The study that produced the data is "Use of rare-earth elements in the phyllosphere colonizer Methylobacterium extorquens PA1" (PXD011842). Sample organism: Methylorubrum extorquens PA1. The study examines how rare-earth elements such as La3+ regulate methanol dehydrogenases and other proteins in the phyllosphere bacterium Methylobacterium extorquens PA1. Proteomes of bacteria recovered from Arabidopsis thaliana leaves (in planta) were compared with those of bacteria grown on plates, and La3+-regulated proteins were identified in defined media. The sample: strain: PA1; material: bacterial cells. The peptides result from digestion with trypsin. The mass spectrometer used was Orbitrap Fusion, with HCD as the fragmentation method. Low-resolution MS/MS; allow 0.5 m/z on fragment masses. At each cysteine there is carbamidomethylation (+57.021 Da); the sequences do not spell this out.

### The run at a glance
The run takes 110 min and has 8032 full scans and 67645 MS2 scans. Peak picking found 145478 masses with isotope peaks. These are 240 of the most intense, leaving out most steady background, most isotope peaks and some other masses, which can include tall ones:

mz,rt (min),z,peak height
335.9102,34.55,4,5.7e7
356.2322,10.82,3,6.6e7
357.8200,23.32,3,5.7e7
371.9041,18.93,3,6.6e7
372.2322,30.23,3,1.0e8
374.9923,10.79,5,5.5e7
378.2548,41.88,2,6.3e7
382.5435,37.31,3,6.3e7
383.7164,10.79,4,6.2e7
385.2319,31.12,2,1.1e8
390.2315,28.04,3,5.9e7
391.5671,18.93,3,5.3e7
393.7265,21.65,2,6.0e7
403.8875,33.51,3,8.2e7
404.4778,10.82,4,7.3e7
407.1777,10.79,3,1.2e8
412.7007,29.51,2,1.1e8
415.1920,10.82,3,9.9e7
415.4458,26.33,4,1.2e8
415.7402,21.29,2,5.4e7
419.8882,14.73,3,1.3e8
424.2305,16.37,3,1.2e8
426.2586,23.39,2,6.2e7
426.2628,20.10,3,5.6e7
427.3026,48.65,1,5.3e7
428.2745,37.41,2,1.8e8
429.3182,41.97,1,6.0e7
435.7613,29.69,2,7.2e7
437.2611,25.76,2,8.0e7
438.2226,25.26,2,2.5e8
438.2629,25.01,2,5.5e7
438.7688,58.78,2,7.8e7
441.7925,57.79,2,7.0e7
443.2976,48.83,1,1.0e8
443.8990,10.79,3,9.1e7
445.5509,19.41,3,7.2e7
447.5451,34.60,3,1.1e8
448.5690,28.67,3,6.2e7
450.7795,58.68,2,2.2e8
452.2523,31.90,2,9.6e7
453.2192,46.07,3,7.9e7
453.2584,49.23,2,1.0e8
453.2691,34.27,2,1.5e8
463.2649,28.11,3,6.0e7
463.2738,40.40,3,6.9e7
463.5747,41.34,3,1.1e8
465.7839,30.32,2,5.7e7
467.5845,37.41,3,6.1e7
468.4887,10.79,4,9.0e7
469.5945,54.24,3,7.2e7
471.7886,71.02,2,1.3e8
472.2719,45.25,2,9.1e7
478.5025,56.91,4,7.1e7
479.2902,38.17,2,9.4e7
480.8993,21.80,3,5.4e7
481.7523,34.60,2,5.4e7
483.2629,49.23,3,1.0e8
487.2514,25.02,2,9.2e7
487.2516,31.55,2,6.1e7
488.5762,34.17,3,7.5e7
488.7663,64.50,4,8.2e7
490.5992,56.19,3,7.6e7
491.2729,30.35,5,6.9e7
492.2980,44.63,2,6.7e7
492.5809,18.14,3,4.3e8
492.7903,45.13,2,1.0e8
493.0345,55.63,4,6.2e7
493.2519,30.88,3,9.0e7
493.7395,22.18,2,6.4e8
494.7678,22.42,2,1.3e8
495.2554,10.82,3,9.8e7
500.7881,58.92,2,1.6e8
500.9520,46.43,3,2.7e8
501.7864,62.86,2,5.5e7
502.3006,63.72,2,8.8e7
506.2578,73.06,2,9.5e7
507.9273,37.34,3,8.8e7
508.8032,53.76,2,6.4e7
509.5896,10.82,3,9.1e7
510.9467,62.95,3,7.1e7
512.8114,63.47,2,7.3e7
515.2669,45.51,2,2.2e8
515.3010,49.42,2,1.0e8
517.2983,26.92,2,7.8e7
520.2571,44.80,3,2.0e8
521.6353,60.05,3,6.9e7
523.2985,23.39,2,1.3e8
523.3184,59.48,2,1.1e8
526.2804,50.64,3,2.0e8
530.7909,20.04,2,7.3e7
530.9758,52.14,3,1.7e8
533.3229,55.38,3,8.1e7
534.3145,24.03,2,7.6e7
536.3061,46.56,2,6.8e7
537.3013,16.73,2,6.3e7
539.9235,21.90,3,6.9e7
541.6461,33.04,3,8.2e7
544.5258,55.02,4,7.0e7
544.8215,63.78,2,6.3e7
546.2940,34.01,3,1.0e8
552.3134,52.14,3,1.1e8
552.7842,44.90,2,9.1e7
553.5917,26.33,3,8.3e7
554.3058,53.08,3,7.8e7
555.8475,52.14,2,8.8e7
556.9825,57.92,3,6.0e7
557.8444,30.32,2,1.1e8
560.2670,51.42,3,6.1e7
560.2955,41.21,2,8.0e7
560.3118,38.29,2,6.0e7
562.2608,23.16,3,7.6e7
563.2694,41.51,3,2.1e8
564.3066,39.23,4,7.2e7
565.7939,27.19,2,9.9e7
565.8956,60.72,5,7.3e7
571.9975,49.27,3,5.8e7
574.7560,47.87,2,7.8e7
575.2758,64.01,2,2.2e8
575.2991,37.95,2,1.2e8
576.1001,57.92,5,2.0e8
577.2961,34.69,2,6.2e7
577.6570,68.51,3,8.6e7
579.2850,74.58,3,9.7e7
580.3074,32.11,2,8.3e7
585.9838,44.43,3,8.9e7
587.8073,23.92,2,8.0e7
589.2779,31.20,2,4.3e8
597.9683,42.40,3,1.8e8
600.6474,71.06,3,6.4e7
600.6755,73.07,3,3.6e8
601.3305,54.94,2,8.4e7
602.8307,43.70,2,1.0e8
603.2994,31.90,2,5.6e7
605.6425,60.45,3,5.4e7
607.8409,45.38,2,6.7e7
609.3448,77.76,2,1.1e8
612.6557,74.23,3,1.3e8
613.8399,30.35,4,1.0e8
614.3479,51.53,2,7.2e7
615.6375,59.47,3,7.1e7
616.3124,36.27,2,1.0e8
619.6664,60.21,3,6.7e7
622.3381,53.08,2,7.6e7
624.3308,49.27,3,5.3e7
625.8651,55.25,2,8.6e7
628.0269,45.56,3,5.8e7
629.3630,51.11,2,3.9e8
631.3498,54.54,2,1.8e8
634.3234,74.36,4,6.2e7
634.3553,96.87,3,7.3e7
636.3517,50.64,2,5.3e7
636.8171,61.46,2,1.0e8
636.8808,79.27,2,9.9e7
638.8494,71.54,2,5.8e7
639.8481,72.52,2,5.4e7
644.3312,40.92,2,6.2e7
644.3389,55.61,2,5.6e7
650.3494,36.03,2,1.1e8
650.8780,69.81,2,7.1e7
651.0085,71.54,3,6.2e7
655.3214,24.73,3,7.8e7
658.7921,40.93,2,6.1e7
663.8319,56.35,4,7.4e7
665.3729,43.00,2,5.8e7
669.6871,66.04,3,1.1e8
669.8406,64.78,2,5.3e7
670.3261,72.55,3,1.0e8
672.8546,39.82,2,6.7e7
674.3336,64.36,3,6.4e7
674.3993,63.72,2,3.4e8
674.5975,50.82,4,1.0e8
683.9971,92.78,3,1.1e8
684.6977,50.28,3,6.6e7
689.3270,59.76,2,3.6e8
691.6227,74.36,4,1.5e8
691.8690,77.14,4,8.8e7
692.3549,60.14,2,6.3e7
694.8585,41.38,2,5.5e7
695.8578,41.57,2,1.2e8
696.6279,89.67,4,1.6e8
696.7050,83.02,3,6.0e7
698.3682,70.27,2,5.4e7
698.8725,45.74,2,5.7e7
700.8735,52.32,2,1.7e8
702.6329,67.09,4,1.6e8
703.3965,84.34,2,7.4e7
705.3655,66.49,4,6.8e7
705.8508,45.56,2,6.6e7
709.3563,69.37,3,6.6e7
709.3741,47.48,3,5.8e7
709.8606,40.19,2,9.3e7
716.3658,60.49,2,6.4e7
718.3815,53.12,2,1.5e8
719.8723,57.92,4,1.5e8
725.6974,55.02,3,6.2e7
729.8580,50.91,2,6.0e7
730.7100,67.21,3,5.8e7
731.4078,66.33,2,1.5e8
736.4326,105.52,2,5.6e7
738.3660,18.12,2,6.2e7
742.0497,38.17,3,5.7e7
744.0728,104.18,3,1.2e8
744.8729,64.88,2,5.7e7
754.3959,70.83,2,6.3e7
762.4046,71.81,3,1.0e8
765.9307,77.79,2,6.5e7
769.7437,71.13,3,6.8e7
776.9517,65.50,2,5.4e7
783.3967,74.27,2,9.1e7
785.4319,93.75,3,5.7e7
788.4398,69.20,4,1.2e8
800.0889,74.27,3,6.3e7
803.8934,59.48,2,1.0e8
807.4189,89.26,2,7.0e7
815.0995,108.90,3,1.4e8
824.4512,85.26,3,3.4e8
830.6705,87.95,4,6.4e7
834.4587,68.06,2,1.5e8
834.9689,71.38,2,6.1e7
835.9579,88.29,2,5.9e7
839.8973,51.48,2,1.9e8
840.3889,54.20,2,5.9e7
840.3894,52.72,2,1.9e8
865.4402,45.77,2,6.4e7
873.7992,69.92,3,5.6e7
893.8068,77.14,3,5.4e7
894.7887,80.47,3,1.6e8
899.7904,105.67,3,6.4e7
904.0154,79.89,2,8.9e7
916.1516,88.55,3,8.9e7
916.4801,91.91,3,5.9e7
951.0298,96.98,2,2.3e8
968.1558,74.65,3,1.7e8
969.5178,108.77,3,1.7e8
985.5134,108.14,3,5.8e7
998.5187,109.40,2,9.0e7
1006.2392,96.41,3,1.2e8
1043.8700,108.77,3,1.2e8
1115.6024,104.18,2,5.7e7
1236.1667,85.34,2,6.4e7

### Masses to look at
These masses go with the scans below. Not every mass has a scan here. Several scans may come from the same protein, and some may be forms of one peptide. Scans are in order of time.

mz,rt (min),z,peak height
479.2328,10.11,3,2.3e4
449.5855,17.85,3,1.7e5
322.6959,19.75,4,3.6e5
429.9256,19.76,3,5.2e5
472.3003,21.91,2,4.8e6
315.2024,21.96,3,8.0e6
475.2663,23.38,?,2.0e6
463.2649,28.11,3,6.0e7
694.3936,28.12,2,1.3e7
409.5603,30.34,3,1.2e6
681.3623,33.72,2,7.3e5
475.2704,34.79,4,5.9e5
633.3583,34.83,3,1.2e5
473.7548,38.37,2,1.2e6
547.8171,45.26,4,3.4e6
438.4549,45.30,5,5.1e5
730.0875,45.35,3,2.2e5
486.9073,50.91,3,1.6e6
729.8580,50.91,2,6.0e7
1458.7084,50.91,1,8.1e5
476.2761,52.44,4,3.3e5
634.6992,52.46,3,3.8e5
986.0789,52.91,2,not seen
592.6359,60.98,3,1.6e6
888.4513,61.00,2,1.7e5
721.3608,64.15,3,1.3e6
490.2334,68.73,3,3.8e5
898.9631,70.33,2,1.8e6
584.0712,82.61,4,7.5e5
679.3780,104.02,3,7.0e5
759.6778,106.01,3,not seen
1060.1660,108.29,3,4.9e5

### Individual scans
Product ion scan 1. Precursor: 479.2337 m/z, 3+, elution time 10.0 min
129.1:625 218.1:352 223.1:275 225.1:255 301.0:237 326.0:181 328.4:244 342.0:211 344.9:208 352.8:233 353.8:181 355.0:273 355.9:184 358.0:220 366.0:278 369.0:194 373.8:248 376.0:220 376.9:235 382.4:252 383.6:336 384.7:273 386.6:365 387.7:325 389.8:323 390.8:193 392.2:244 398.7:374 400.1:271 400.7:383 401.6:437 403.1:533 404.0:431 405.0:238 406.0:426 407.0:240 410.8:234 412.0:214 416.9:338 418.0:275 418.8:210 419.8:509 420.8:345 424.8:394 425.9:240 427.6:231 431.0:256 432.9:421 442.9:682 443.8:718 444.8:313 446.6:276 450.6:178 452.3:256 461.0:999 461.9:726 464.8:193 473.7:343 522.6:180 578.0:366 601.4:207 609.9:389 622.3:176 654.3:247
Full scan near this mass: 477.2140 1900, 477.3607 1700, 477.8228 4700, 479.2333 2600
Peak identities:
y(2)+: 218.1
y(6)++: 383.6
y(7)++: 432.9
b(8)++: 400.7
b(11)++: 609.9
y(1)-H2O+: 129.1
Candidate sequences:
  KAEGADVERM[Oxidation]DAK: high

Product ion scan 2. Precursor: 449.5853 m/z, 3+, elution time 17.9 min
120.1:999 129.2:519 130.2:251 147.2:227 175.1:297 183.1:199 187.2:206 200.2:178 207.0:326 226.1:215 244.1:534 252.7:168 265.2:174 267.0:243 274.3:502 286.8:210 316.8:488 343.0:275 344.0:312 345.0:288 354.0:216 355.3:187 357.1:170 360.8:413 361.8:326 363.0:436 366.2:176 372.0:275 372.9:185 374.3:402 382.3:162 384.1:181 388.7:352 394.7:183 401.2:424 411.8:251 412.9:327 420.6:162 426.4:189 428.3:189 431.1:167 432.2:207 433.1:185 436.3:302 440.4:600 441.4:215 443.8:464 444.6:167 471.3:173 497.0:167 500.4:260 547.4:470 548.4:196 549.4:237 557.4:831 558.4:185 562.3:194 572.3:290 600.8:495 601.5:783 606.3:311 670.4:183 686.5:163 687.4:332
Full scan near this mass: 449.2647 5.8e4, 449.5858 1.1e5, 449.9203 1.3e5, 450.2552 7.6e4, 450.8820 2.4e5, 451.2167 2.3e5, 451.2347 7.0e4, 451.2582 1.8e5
Peak identities:
y(1)+: 147.2
y(2)+: 244.1
y(3)+: 372.0
y(4)+: 471.3
y(5)+: 572.3
y(5)++: 286.8
y(6)+: 687.4
y(6)++: 344.0
b(3)+: 432.2
b(4)+: 547.4
b(4)++: 274.3
b(6)++: 388.7
y(7)++ or b(10)+++: 401.2
b(10)++ or y(10)++: 600.8
precursor-H2O+++: 443.8
imm(F): 120.1
b(4)+ isotope: 548.4
Candidate sequences:
  FRKDIDTVQPK: high

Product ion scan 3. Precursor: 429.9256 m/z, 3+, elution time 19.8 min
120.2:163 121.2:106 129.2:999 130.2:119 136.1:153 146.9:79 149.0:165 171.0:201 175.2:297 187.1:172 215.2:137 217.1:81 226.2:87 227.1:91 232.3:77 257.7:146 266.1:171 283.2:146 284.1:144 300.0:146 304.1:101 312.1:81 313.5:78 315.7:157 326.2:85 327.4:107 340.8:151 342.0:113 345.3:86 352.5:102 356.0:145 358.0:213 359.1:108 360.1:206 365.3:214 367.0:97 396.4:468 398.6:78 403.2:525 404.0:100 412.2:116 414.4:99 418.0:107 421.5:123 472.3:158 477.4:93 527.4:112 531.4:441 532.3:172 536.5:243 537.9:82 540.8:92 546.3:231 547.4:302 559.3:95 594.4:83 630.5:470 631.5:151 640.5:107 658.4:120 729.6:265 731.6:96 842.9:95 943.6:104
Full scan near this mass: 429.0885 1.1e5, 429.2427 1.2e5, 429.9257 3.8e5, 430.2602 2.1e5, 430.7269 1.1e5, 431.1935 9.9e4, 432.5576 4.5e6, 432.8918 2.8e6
Peak identities:
y(1)+: 175.2
y(2)+: 304.1
y(3)+: 403.2
y(4)+: 531.4
y(5)+: 630.5
y(6)+: 729.6
y(6)++: 365.3
y(8)+: 943.6
y(8)++: 472.3
y(9)++: 536.5
y(10)+++: 396.4
b(2)+: 217.1
b(3)+: 345.3
b(5)+: 559.3
b(6)+: 658.4
y(3)+ isotope: 404.0
y(4)+ isotope: 532.3
y(5)+ isotope: 631.5
Candidate sequences:
  TDKTIVVKVER: high

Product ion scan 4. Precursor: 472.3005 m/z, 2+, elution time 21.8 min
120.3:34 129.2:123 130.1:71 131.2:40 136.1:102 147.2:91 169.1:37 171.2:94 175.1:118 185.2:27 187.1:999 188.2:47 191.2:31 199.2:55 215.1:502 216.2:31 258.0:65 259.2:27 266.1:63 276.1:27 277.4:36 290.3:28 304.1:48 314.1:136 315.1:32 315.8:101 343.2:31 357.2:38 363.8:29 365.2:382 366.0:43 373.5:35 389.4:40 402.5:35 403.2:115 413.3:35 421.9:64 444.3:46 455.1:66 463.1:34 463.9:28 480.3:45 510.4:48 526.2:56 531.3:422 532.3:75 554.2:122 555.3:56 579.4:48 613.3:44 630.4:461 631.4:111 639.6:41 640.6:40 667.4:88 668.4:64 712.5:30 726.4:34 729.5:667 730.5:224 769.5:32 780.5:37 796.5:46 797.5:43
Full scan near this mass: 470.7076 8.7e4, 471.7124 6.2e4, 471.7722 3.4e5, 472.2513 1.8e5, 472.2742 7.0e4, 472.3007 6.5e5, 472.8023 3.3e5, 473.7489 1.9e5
Compared with scan 3, this peptide measures about 344.17 Da lighter. Recurring here: that scan's y(1)+, y(2)+, y(3)+, y(4)+, y(5)+, y(6)+ and y(6)++. Moved by the same mass: scan 3's b(5)+ to 215.1 (b(2)+ here), b(6)+ to 314.1 (b(3)+ here).
Peak identities:
y(1)+: 175.1
y(2)+: 304.1
y(3)+: 403.2
y(4)+: 531.3
y(5)+: 630.4
y(5)++: 315.8
y(6)+: 729.5
y(6)++: 365.2
b(2)+: 215.1
b(3)+: 314.1
b(4)+: 413.3
b(7)+: 769.5
y(5)-NH3+: 613.3
y(6)-NH3+: 712.5
a(2)+: 187.1
y(4)+ isotope: 532.3
y(5)+ isotope: 631.4
y(6)+ isotope: 730.5
Candidate sequences:
  TIVVKVER: high

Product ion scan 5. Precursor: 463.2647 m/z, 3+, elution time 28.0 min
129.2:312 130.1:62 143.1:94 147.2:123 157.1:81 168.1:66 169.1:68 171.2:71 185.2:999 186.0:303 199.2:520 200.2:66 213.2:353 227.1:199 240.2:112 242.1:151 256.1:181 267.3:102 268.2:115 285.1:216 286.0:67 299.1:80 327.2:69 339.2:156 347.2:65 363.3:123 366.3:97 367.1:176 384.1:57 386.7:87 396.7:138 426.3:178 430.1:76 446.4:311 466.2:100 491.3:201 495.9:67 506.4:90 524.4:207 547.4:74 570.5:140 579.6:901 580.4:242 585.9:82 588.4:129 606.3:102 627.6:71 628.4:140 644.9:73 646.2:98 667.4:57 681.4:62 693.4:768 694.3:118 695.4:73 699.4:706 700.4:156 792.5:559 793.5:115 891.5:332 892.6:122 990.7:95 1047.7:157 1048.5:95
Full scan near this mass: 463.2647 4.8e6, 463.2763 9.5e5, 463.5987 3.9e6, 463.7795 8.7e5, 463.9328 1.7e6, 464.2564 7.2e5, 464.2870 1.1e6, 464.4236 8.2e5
Peak identities:
y(1)+: 147.2
y(3)+: 363.3
y(4)+: 491.3
y(5)+: 606.3
y(6)+: 693.4
y(6)++: 347.2
y(7)+: 792.5
y(7)++: 396.7
y(8)+: 891.5
y(8)++: 446.4
y(9)+: 990.7
y(9)++: 495.9
y(10)+: 1047.7
y(10)++: 524.4
y(12)++: 644.9
b(2)+: 213.2
b(3)++: 171.2
y(1)-H2O+: 129.2
a(2)+: 185.2
y(11)++ or y(5)-H2O+: 588.4
y(6)+ isotope: 694.3
y(7)+ isotope: 793.5
y(8)+ isotope: 892.6
y(10)+ isotope: 1048.5
Candidate sequences:
  VLQGVVVSDKTDK: high

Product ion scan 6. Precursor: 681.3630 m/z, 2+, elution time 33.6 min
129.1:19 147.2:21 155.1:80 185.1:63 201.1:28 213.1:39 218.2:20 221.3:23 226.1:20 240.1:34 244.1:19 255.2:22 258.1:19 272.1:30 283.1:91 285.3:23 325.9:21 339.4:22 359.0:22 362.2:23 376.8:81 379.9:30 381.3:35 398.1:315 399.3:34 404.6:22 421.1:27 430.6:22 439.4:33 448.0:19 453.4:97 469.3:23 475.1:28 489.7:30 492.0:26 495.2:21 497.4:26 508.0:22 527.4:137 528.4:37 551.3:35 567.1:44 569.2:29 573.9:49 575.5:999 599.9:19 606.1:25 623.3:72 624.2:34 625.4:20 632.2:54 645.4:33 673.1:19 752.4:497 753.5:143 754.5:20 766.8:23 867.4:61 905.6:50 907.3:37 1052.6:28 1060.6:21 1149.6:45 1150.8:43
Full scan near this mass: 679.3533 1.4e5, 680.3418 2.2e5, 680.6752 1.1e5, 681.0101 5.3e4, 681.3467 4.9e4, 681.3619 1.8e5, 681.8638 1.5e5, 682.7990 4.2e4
Peak identities:
y(2)+: 272.1
y(3)+: 359.0
y(5)+: 527.4
y(8)+: 752.4
y(8)++: 376.8
y(9)+: 867.4
y(11)+: 1052.6
y(12)+: 1149.6
y(12)++: 575.5
b(2)+: 213.1
b(5)+: 495.2
y(2)-NH3+: 255.2
a(2)+: 185.1
y(5)+ isotope: 528.4
y(8)+ isotope: 753.5
Candidate sequences:
  LVPGQDPGAPASPR: high

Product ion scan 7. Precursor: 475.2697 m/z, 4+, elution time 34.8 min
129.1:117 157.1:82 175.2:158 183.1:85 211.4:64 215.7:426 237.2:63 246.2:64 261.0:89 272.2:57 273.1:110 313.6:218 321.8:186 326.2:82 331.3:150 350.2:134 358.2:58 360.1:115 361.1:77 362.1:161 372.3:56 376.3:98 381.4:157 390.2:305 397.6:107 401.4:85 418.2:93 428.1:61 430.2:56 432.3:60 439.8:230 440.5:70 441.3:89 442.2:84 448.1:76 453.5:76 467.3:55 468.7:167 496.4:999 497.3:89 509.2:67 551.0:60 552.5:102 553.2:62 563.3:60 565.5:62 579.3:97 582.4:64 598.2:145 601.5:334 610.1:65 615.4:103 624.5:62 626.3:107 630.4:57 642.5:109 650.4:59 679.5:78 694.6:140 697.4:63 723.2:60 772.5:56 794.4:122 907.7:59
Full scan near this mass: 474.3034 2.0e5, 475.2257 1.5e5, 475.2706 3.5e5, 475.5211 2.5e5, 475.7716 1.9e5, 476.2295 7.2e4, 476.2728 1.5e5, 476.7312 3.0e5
Peak identities:
y(1)+: 175.2
y(2)+: 331.3
y(3)+: 430.2
y(3)++: 215.7
y(5)+: 642.5
y(5)++: 321.8
y(6)++: 390.2
y(8)++: 496.4
y(10)++: 601.5
y(10)+++: 401.4
y(12)++: 694.6
b(6)+: 582.4
b(7)+: 697.4
b(8)+: 794.4
b(8)++: 397.6
b(9)+: 907.7
y(1)-H2O+: 157.1
y(5)-H2O+: 624.5
y(7)++ or y(11)+++: 439.8
Candidate sequences:
  APDKVADPIIVHPDVRR: high

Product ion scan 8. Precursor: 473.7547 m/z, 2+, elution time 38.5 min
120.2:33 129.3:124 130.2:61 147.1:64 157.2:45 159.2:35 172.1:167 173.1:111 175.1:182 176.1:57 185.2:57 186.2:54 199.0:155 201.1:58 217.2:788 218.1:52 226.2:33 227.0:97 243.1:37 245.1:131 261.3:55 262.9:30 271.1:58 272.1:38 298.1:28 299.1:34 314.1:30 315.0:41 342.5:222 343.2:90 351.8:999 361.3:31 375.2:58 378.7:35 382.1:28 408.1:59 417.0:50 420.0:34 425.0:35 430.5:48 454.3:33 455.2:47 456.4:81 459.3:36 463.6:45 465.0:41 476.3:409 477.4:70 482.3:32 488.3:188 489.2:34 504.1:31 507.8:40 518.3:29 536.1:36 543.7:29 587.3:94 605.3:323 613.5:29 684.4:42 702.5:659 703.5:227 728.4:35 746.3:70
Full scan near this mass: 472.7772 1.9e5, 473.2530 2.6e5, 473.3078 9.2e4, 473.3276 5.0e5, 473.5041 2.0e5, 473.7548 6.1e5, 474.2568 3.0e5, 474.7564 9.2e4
Peak identities:
y(1)+: 175.1
y(3)+: 375.2
y(4)+: 476.3
y(5)+: 605.3
y(6)+: 702.5
y(6)++: 351.8
b(2)+: 245.1
y(4)-NH3+: 459.3
y(5)-H2O+: 587.3
y(6)-H2O+: 684.4
b(2)-H2O+: 227.0
a(2)+: 217.2
y(4)+ isotope: 477.4
y(6)+ isotope: 703.5
Candidate sequences:
  MLPETSLR: high

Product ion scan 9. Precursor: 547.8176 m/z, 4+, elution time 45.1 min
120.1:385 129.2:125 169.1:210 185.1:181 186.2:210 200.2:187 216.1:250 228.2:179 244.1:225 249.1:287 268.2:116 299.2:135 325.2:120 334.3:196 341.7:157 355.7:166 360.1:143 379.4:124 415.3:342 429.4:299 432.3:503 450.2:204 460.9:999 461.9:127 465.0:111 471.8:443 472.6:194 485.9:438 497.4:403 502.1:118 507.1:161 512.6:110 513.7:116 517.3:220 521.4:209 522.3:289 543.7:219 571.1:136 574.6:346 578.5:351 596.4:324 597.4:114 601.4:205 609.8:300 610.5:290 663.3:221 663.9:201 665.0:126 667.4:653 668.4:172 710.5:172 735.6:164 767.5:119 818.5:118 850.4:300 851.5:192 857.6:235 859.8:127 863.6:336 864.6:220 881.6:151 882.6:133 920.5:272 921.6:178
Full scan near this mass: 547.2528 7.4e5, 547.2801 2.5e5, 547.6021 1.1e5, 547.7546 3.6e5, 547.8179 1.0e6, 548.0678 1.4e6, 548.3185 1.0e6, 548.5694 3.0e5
Peak identities:
y(4)+: 497.4
y(5)+: 596.4
y(6)+: 667.4
y(6)++: 334.3
y(8)+: 863.6
y(8)++: 432.3
y(9)+: 920.5
y(9)++: 460.9
y(10)++: 517.3
y(11)++: 574.6
y(12)++: 609.8
b(7)+: 710.5
b(8)+: 857.6
b(8)++: 429.4
b(9)++: 485.9
b(10)++: 521.4
b(11)++: 578.5
y(2)-H2O+: 228.2
precursor-H2O++++: 543.7
imm(F): 120.1
y(5)+ isotope: 597.4
y(6)+ isotope: 668.4
y(8)+ isotope: 864.6
y(9)+ isotope: 921.6
Candidate sequences:
  TGKRPAVFLANLGPVAVHNAR: high

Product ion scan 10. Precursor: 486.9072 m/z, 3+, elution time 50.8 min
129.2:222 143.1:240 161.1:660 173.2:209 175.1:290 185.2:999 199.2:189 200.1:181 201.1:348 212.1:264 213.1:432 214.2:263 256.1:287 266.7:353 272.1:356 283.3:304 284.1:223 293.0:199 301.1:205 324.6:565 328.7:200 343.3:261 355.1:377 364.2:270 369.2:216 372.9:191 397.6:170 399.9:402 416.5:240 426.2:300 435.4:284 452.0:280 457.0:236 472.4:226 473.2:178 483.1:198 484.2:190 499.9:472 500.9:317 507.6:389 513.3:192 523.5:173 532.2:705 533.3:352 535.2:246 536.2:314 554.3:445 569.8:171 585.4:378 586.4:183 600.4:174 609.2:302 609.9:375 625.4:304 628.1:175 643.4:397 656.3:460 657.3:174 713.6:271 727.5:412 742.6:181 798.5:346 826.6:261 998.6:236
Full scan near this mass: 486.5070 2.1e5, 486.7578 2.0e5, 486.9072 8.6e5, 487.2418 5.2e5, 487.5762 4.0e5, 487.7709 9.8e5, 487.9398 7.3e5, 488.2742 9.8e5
Peak identities:
y(2)+: 161.1
b(2)+: 213.1
b(5)+: 585.4
b(6)+: 656.3
b(7)+: 727.5
b(8)+: 798.5
b(8)++: 399.9
b(9)++: 435.4
b(10)+: 998.6
b(10)++: 499.9
b(11)++: 535.2
y(2)-H2O+: 143.1
y(4)-H2O+: 301.1
b(9)-H2O++: 426.2
a(2)+: 185.2
b(5)+ isotope: 586.4
b(6)+ isotope: 657.3
Candidate sequences:
  LVEDQAAAAEAAGTAA: high

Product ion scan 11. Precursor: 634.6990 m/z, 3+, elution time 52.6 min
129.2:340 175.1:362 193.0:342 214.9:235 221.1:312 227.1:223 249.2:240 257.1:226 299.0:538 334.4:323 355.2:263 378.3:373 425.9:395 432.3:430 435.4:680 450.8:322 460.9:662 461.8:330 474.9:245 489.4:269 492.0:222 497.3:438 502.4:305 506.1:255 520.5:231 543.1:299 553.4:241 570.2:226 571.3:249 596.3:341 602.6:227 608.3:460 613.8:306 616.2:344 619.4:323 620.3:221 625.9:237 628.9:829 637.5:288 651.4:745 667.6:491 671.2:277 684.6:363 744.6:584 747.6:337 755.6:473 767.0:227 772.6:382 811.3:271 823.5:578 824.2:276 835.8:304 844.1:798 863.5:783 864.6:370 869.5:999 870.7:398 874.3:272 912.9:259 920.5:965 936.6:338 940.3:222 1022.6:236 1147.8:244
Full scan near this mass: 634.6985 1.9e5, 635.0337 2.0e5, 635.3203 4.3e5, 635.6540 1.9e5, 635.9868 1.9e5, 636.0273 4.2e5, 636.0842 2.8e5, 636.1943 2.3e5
Against scan 9, this peptide measures about 286.17 Da lighter. Recurring here: that scan's y(4)+, y(5)+, y(6)+, y(8)+, y(9)+ and y(9)++. Shifted by that mass, divided by the ion's charge: scan 9's b(8)+ to 571.3 (b(5)+ here), b(10)++ to 378.3 (b(7)++ here), b(11)++ to 435.4 (b(8)++ here).
Peak identities:
y(1)+: 175.1
y(4)+: 497.3
y(4)++: 249.2
y(5)+: 596.3
y(5)++: 299.0
y(6)+: 667.6
y(8)+: 863.5
y(9)+: 920.5
y(9)++: 460.9
y(11)+: 1147.8
b(5)+: 571.3
b(6)+: 684.6
b(7)+: 755.6
b(7)++: 378.3
b(8)+: 869.5
b(8)++: 435.4
b(9)++: 492.0
b(10)++: 520.5
a(1)+: 129.2
b(5)-H2O+ or b(16)+++: 553.4
precursor-H2O+++: 628.9
Candidate sequences:
  RPAVFLANLGPVAVHNAR: high

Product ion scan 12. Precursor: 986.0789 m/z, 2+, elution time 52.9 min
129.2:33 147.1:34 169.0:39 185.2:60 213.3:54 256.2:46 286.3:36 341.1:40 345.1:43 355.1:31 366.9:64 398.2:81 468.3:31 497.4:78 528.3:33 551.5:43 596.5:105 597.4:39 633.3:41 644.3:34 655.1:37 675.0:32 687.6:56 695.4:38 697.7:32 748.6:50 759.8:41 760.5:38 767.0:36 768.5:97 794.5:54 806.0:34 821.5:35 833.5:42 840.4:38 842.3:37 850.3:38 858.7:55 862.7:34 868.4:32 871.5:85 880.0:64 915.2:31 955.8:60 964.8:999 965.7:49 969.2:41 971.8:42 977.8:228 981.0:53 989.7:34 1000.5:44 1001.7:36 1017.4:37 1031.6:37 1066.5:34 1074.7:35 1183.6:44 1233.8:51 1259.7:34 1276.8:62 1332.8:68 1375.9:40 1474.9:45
Against scan 5, this peptide measures about 583.37 Da heavier. Shared peaks include scan 5's b(2)+ and y(1)+. Moved by the same mass: that scan's y(4)+ to 1074.7 (y(9)+ here), y(6)+ to 1276.8 (y(11)+ here), y(7)+ to 1375.9 (y(12)+ here), y(8)+ to 1474.9 (y(13)+ here).
Peak identities:
y(1)+: 147.1
y(6)+: 687.6
y(9)+: 1074.7
y(11)+: 1276.8
y(12)+: 1375.9
y(13)+: 1474.9
b(2)+: 213.3
b(4)+: 398.2
b(5)+: 497.4
b(6)+: 596.5
b(7)+: 695.4
y(1)-H2O+: 129.2
y(11)-NH3+: 1259.7
a(2)+: 185.2
b(6)+ isotope: 597.4
Candidate sequences:
  VLQGVVVSDK[Carbamyl]TDKTIVVK: medium
  VLQGVVVSDKTDK[Carbamyl]TIVVK: very low
The fragments leave the site open.

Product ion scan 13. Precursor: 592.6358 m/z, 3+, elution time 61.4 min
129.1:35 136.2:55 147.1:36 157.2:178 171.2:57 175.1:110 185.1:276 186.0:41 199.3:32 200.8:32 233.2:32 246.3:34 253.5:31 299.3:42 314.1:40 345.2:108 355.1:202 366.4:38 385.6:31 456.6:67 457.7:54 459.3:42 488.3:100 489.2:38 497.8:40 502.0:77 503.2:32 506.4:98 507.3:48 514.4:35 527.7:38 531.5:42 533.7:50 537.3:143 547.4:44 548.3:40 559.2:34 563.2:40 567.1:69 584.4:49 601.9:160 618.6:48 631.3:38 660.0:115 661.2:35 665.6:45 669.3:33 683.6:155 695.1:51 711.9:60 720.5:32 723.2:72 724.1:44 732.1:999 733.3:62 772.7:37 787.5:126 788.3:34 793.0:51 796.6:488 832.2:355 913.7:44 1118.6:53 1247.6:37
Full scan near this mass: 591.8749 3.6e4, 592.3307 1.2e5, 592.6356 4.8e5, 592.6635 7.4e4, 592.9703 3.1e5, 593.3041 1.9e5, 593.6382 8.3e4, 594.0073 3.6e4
Peak identities:
y(1)+: 175.1
y(3)+: 345.2
y(5)+: 547.4
y(9)++: 502.0
y(10)++: 537.3
y(11)++: 601.9
y(12)++: 683.6
y(13)++: 732.1
y(13)+++: 488.3
y(14)++: 796.6
y(15)++: 832.2
b(2)+: 185.1
b(3)+: 314.1
y(14)-H2O++: 787.5
a(2)+ or y(1)-H2O+: 157.2
imm(Y): 136.2
Candidate sequences:
  LAEPYEALRDASDAVR: high

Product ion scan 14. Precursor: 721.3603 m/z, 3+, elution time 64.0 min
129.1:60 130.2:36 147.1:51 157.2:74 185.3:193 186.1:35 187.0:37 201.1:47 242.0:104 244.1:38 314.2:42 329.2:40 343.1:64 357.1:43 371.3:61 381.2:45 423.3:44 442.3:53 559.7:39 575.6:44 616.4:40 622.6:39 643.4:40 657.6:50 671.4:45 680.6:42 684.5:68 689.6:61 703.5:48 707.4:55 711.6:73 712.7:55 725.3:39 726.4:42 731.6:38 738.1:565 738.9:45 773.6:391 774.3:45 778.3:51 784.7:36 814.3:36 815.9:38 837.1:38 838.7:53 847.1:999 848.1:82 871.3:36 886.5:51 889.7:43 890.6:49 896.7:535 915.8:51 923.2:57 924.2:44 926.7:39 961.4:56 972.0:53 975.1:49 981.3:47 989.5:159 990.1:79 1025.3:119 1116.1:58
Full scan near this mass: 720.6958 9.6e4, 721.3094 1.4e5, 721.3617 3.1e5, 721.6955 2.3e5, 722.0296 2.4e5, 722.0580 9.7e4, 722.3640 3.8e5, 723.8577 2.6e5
Peak identities:
y(6)+: 778.3
y(12)++: 689.6
y(13)++: 738.1
y(14)++: 773.6
y(15)++: 847.1
y(16)++: 896.7
y(18)++: 989.5
y(19)++: 1025.3
b(2)+: 185.3
b(3)+: 242.0
b(4)+: 371.3
Candidate sequences:
  LAGEVFAPLNLSGDREGCTR: high

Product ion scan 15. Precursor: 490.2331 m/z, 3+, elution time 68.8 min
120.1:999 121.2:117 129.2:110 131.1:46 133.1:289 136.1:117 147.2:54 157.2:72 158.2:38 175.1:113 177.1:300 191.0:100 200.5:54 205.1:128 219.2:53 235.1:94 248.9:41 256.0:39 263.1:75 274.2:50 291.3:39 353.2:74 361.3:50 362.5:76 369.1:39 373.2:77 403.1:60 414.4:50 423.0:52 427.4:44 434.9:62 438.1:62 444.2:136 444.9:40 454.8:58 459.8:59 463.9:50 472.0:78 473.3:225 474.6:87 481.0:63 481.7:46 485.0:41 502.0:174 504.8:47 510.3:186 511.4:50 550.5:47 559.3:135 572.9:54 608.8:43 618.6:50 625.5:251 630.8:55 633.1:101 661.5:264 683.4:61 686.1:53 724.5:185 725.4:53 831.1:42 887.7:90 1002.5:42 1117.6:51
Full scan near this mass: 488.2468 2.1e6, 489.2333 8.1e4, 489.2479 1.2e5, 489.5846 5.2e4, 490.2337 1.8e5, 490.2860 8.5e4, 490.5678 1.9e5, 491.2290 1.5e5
Peak identities:
y(1)+: 175.1
y(2)+: 274.2
y(4)+: 510.3
y(5)+: 625.5
y(6)+: 724.5
y(7)+: 887.7
y(7)++: 444.2
y(8)+: 1002.5
y(8)++: 502.0
y(9)+: 1117.6
y(9)++: 559.3
y(10)++: 633.1
y(11)++: 661.5
b(2)+: 205.1
y(1)-H2O+: 157.2
a(2)+: 177.1
imm(F): 120.1
imm(Y): 136.1
y(4)+ isotope: 511.4
y(6)+ isotope: 725.4
Candidate sequences:
  FGFDDYVDHVVR: high

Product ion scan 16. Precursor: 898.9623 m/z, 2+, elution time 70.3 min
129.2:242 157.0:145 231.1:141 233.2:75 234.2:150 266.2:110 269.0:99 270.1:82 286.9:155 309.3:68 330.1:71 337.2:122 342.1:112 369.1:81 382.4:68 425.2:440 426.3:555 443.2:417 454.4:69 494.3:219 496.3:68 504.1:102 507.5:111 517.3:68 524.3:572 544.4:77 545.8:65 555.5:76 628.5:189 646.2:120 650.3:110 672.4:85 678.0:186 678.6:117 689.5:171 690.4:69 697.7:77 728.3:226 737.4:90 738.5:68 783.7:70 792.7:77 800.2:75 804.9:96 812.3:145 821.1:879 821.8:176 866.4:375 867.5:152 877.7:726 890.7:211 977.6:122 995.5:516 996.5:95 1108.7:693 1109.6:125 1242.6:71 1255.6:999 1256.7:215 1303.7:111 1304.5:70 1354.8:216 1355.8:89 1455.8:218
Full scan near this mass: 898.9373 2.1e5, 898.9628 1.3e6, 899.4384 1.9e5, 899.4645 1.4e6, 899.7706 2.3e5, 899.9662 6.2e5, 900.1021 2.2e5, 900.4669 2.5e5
Peak identities:
y(2)+: 234.2
y(4)+: 494.3
y(5)+: 650.3
y(6)+: 737.4
y(7)+: 866.4
y(8)+: 995.5
y(9)+: 1108.7
y(10)+: 1255.6
y(10)++: 628.5
y(11)+: 1354.8
y(11)++: 678.0
y(12)+: 1455.8
y(12)++: 728.3
y(13)++: 792.7
y(14)++: 821.1
b(1)+: 157.0
b(3)+: 342.1
b(4)+: 443.2
b(6)+: 689.5
b(11)+: 1303.7
y(9)-H2O++: 545.8
b(4)-H2O+: 425.2
b(4)-NH3+: 426.3
b(5)-H2O+: 524.3
b(6)-NH3+: 672.4
a(1)+ or y(1)-H2O+: 129.2
b(6)+ isotope: 690.4
y(7)+ isotope: 867.5
y(8)+ isotope: 996.5
y(9)+ isotope: 1109.6
y(10)+ isotope: 1256.7
b(11)+ isotope: 1304.5
y(11)+ isotope: 1355.8
Candidate sequences:
  [Carbamyl]-IGQTVFIEESRPYSK: fairly high

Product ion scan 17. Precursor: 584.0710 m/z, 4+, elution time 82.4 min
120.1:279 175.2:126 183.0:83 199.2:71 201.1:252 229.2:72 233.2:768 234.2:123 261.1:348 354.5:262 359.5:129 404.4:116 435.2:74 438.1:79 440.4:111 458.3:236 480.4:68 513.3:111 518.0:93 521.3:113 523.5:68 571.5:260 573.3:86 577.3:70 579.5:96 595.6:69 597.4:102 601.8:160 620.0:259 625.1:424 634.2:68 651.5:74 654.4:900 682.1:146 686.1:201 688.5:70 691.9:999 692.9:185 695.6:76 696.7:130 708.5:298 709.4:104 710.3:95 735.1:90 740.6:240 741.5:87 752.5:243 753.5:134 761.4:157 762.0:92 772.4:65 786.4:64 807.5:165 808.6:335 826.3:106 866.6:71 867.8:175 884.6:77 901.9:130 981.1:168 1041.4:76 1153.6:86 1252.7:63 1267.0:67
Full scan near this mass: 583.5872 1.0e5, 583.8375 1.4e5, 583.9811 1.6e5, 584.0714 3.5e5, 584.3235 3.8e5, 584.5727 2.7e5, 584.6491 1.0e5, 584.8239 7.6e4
Peak identities:
y(1)+: 175.2
y(4)+: 458.3
y(5)+: 571.5
y(6)+: 708.5
y(7)+: 807.5
y(7)++: 404.4
y(9)++: 518.0
y(14)++: 808.6
y(16)++: 901.9
y(17)+++: 625.1
y(18)+++: 654.4
y(19)+++: 691.9
b(2)+: 261.1
y(2)-NH3+: 229.2
y(4)-H2O+: 440.4
y(10)-H2O++: 573.3
a(2)+: 233.2
precursor-H2O++++: 579.5
imm(F): 120.1
y(6)+ isotope: 709.4
Candidate sequences:
  IFISAGEHDLSENIVHLVIAR: high

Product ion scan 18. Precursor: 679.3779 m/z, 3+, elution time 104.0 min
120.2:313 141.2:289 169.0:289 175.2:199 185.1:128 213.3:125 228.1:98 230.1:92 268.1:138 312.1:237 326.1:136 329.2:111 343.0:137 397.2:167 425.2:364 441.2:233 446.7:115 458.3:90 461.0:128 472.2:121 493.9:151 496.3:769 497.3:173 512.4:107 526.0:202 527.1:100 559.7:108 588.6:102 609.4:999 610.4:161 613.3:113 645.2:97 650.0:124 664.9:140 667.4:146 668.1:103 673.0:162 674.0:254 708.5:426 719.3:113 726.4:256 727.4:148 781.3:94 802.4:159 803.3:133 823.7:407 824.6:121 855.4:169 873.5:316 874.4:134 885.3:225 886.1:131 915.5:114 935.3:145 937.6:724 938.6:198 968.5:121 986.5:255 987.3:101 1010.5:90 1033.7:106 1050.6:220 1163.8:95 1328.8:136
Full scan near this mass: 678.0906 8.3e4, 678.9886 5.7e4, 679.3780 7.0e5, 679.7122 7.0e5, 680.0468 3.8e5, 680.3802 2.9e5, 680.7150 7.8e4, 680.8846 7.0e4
Peak identities:
y(1)+: 175.2
y(2)+: 312.1
y(3)+: 425.2
y(3)++: 213.3
y(4)+: 496.3
y(5)+: 609.4
y(6)+: 708.5
y(7)+: 823.7
y(8)+: 937.6
y(9)+: 1050.6
y(9)++: 526.0
y(10)+: 1163.8
y(15)++: 885.3
b(2)+: 169.0
b(3)+: 268.1
b(4)+: 397.2
b(5)+: 512.4
b(6)+: 613.3
b(7)+: 726.4
b(8)+: 873.5
b(9)+: 986.5
b(9)++: 493.9
b(12)+: 1328.8
b(12)++: 664.9
b(8)-H2O+: 855.4
a(2)+: 141.2
imm(F): 120.2
y(4)+ isotope: 497.3
y(5)+ isotope: 610.4
b(7)+ isotope: 727.4
y(7)+ isotope: 824.6
b(8)+ isotope: 874.4
y(8)+ isotope: 938.6
Candidate sequences:
  APVEDTLFLLNDVLAIHR: high

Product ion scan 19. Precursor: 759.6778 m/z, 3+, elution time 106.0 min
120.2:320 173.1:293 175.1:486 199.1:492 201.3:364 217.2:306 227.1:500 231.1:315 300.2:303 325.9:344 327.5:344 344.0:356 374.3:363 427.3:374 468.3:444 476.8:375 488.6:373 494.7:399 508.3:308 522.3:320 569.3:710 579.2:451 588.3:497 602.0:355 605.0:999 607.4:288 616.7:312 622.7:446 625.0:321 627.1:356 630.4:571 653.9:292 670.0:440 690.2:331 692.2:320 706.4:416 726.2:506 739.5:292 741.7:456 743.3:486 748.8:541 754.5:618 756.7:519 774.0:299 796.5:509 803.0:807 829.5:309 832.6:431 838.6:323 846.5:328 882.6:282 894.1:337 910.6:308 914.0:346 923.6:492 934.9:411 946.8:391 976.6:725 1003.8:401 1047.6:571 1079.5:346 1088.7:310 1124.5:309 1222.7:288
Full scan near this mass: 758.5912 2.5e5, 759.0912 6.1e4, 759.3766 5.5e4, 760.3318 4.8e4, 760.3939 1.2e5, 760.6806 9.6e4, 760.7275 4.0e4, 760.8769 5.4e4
Peak identities: nothing assigned
Candidate sequences: no confident match

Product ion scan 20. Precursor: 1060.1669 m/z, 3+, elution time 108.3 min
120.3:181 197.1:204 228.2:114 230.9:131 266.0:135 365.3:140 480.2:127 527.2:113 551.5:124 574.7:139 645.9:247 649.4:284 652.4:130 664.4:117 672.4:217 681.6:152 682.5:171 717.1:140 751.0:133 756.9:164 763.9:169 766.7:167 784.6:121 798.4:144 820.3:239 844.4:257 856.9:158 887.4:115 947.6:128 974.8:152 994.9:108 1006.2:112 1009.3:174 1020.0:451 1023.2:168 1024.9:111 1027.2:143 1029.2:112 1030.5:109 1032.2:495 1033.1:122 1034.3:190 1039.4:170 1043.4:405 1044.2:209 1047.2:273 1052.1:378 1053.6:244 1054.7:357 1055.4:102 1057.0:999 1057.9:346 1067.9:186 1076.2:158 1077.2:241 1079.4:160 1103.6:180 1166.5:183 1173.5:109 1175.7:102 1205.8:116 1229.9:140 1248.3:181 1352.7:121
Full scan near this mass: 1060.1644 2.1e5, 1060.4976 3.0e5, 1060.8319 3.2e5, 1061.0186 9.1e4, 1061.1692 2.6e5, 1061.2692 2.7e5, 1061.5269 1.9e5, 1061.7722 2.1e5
Peak identities:
y(3)+: 365.3
y(4)+: 480.2
y(5)+: 551.5
y(6)+: 664.4
y(12)++: 672.4
y(20)++: 1057.0
b(11)+: 1009.3
Candidate sequences:
  STFAANAFAAGGIEAIGNDGFSDMQALADAFK: low

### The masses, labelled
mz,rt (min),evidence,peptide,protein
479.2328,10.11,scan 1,KAEGADVERM[Oxidation]DAK,3-methylmercaptopropionyl-CoA dehydrogenase (A0AAX3WA21)
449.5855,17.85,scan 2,FRKDIDTVQPK,phaZ
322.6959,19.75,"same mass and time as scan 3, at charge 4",TDKTIVVKVER,rpsQ
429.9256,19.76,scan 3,TDKTIVVKVER,rpsQ
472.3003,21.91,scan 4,TIVVKVER,rpsQ
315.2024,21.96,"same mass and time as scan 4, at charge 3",TIVVKVER,rpsQ
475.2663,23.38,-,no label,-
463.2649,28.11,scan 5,VLQGVVVSDKTDK,rpsQ
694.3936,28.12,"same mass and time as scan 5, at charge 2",VLQGVVVSDKTDK,rpsQ
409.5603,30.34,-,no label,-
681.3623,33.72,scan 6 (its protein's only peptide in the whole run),LVPGQDPGAPASPR,DUF1467 family protein (A0AAX3WLR4) (rests on one peptide)
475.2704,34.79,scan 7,APDKVADPIIVHPDVRR,3-methylmercaptopropionyl-CoA dehydrogenase (A0AAX3WA21)
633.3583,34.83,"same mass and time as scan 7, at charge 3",APDKVADPIIVHPDVRR,3-methylmercaptopropionyl-CoA dehydrogenase (A0AAX3WA21)
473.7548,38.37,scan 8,MLPETSLR,3-methylmercaptopropionyl-CoA dehydrogenase (A0AAX3WA21)
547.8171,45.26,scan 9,TGKRPAVFLANLGPVAVHNAR,Methylmalonyl-CoA mutase subunit beta (A0AAX3WNP2)
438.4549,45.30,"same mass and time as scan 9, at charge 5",TGKRPAVFLANLGPVAVHNAR,Methylmalonyl-CoA mutase subunit beta (A0AAX3WNP2)
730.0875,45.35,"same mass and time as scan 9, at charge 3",TGKRPAVFLANLGPVAVHNAR,Methylmalonyl-CoA mutase subunit beta (A0AAX3WNP2)
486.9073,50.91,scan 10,LVEDQAAAAEAAGTAA,rpsQ
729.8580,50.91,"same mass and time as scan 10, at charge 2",LVEDQAAAAEAAGTAA,rpsQ
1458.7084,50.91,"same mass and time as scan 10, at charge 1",LVEDQAAAAEAAGTAA,rpsQ
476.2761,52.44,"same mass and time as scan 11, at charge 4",RPAVFLANLGPVAVHNAR,Methylmalonyl-CoA mutase subunit beta (A0AAX3WNP2)
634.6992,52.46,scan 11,RPAVFLANLGPVAVHNAR,Methylmalonyl-CoA mutase subunit beta (A0AAX3WNP2)
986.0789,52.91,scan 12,VLQGVVVSDK[Carbamyl]TDKTIVVK (site uncertain),rpsQ
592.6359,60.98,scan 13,LAEPYEALRDASDAVR,Methylmalonyl-CoA mutase subunit beta (A0AAX3WNP2)
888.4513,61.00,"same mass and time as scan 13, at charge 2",LAEPYEALRDASDAVR,Methylmalonyl-CoA mutase subunit beta (A0AAX3WNP2)
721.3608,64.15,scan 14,LAGEVFAPLNLSGDREGCTR,3-methylmercaptopropionyl-CoA dehydrogenase (A0AAX3WA21)
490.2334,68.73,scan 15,FGFDDYVDHVVR,phaZ
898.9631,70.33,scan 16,[Carbamyl]-IGQTVFIEESRPYSK,rpsQ
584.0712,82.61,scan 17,IFISAGEHDLSENIVHLVIAR,3-methylmercaptopropionyl-CoA dehydrogenase (A0AAX3WA21)
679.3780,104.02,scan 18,APVEDTLFLLNDVLAIHR,3-methylmercaptopropionyl-CoA dehydrogenase (A0AAX3WA21)
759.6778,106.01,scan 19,no label,-
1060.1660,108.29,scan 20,STFAANAFAAGGIEAIGNDGFSDMQALADAFK (only a guess),"Methylmalonyl-CoA mutase subunit beta (A0AAX3WNP2), if the peptide is right"

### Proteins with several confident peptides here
- Scans 1, 7, 8, 14, 17 and 18: 6 peptides of 3-methylmercaptopropionyl-CoA dehydrogenase (KEC54_17895, A0AAX3WA21, Methylorubrum extorquens). These scans cover residues 6-23, 48-67, 196-216, 332-348, 547-559 and 570-577 of its 596 residues.
- Scans 2 and 15: 2 peptides of Polyhydroxyalkanoate depolymerase (phaZ, A0A1P8QQE2, Methylorubrum extorquens). These scans cover residues 91-101 and 147-158 of its 404 residues.
- Scans 3, 4, 5, 10, 12 and 16: 6 peptides of Small ribosomal subunit protein uS17 (rpsQ, A9W4R0, Methylorubrum extorquens). These scans cover residues 5-25, 53-67 and 73-88 of its 88 residues.
- Scans 9, 11 and 13: 3 peptides of Methylmalonyl-CoA mutase subunit beta (KEC54_13405, A0AAX3WNP2, Methylorubrum extorquens). These scans cover residues 460-475 and 478-498 of its 605 residues. Scan 20 may belong here too.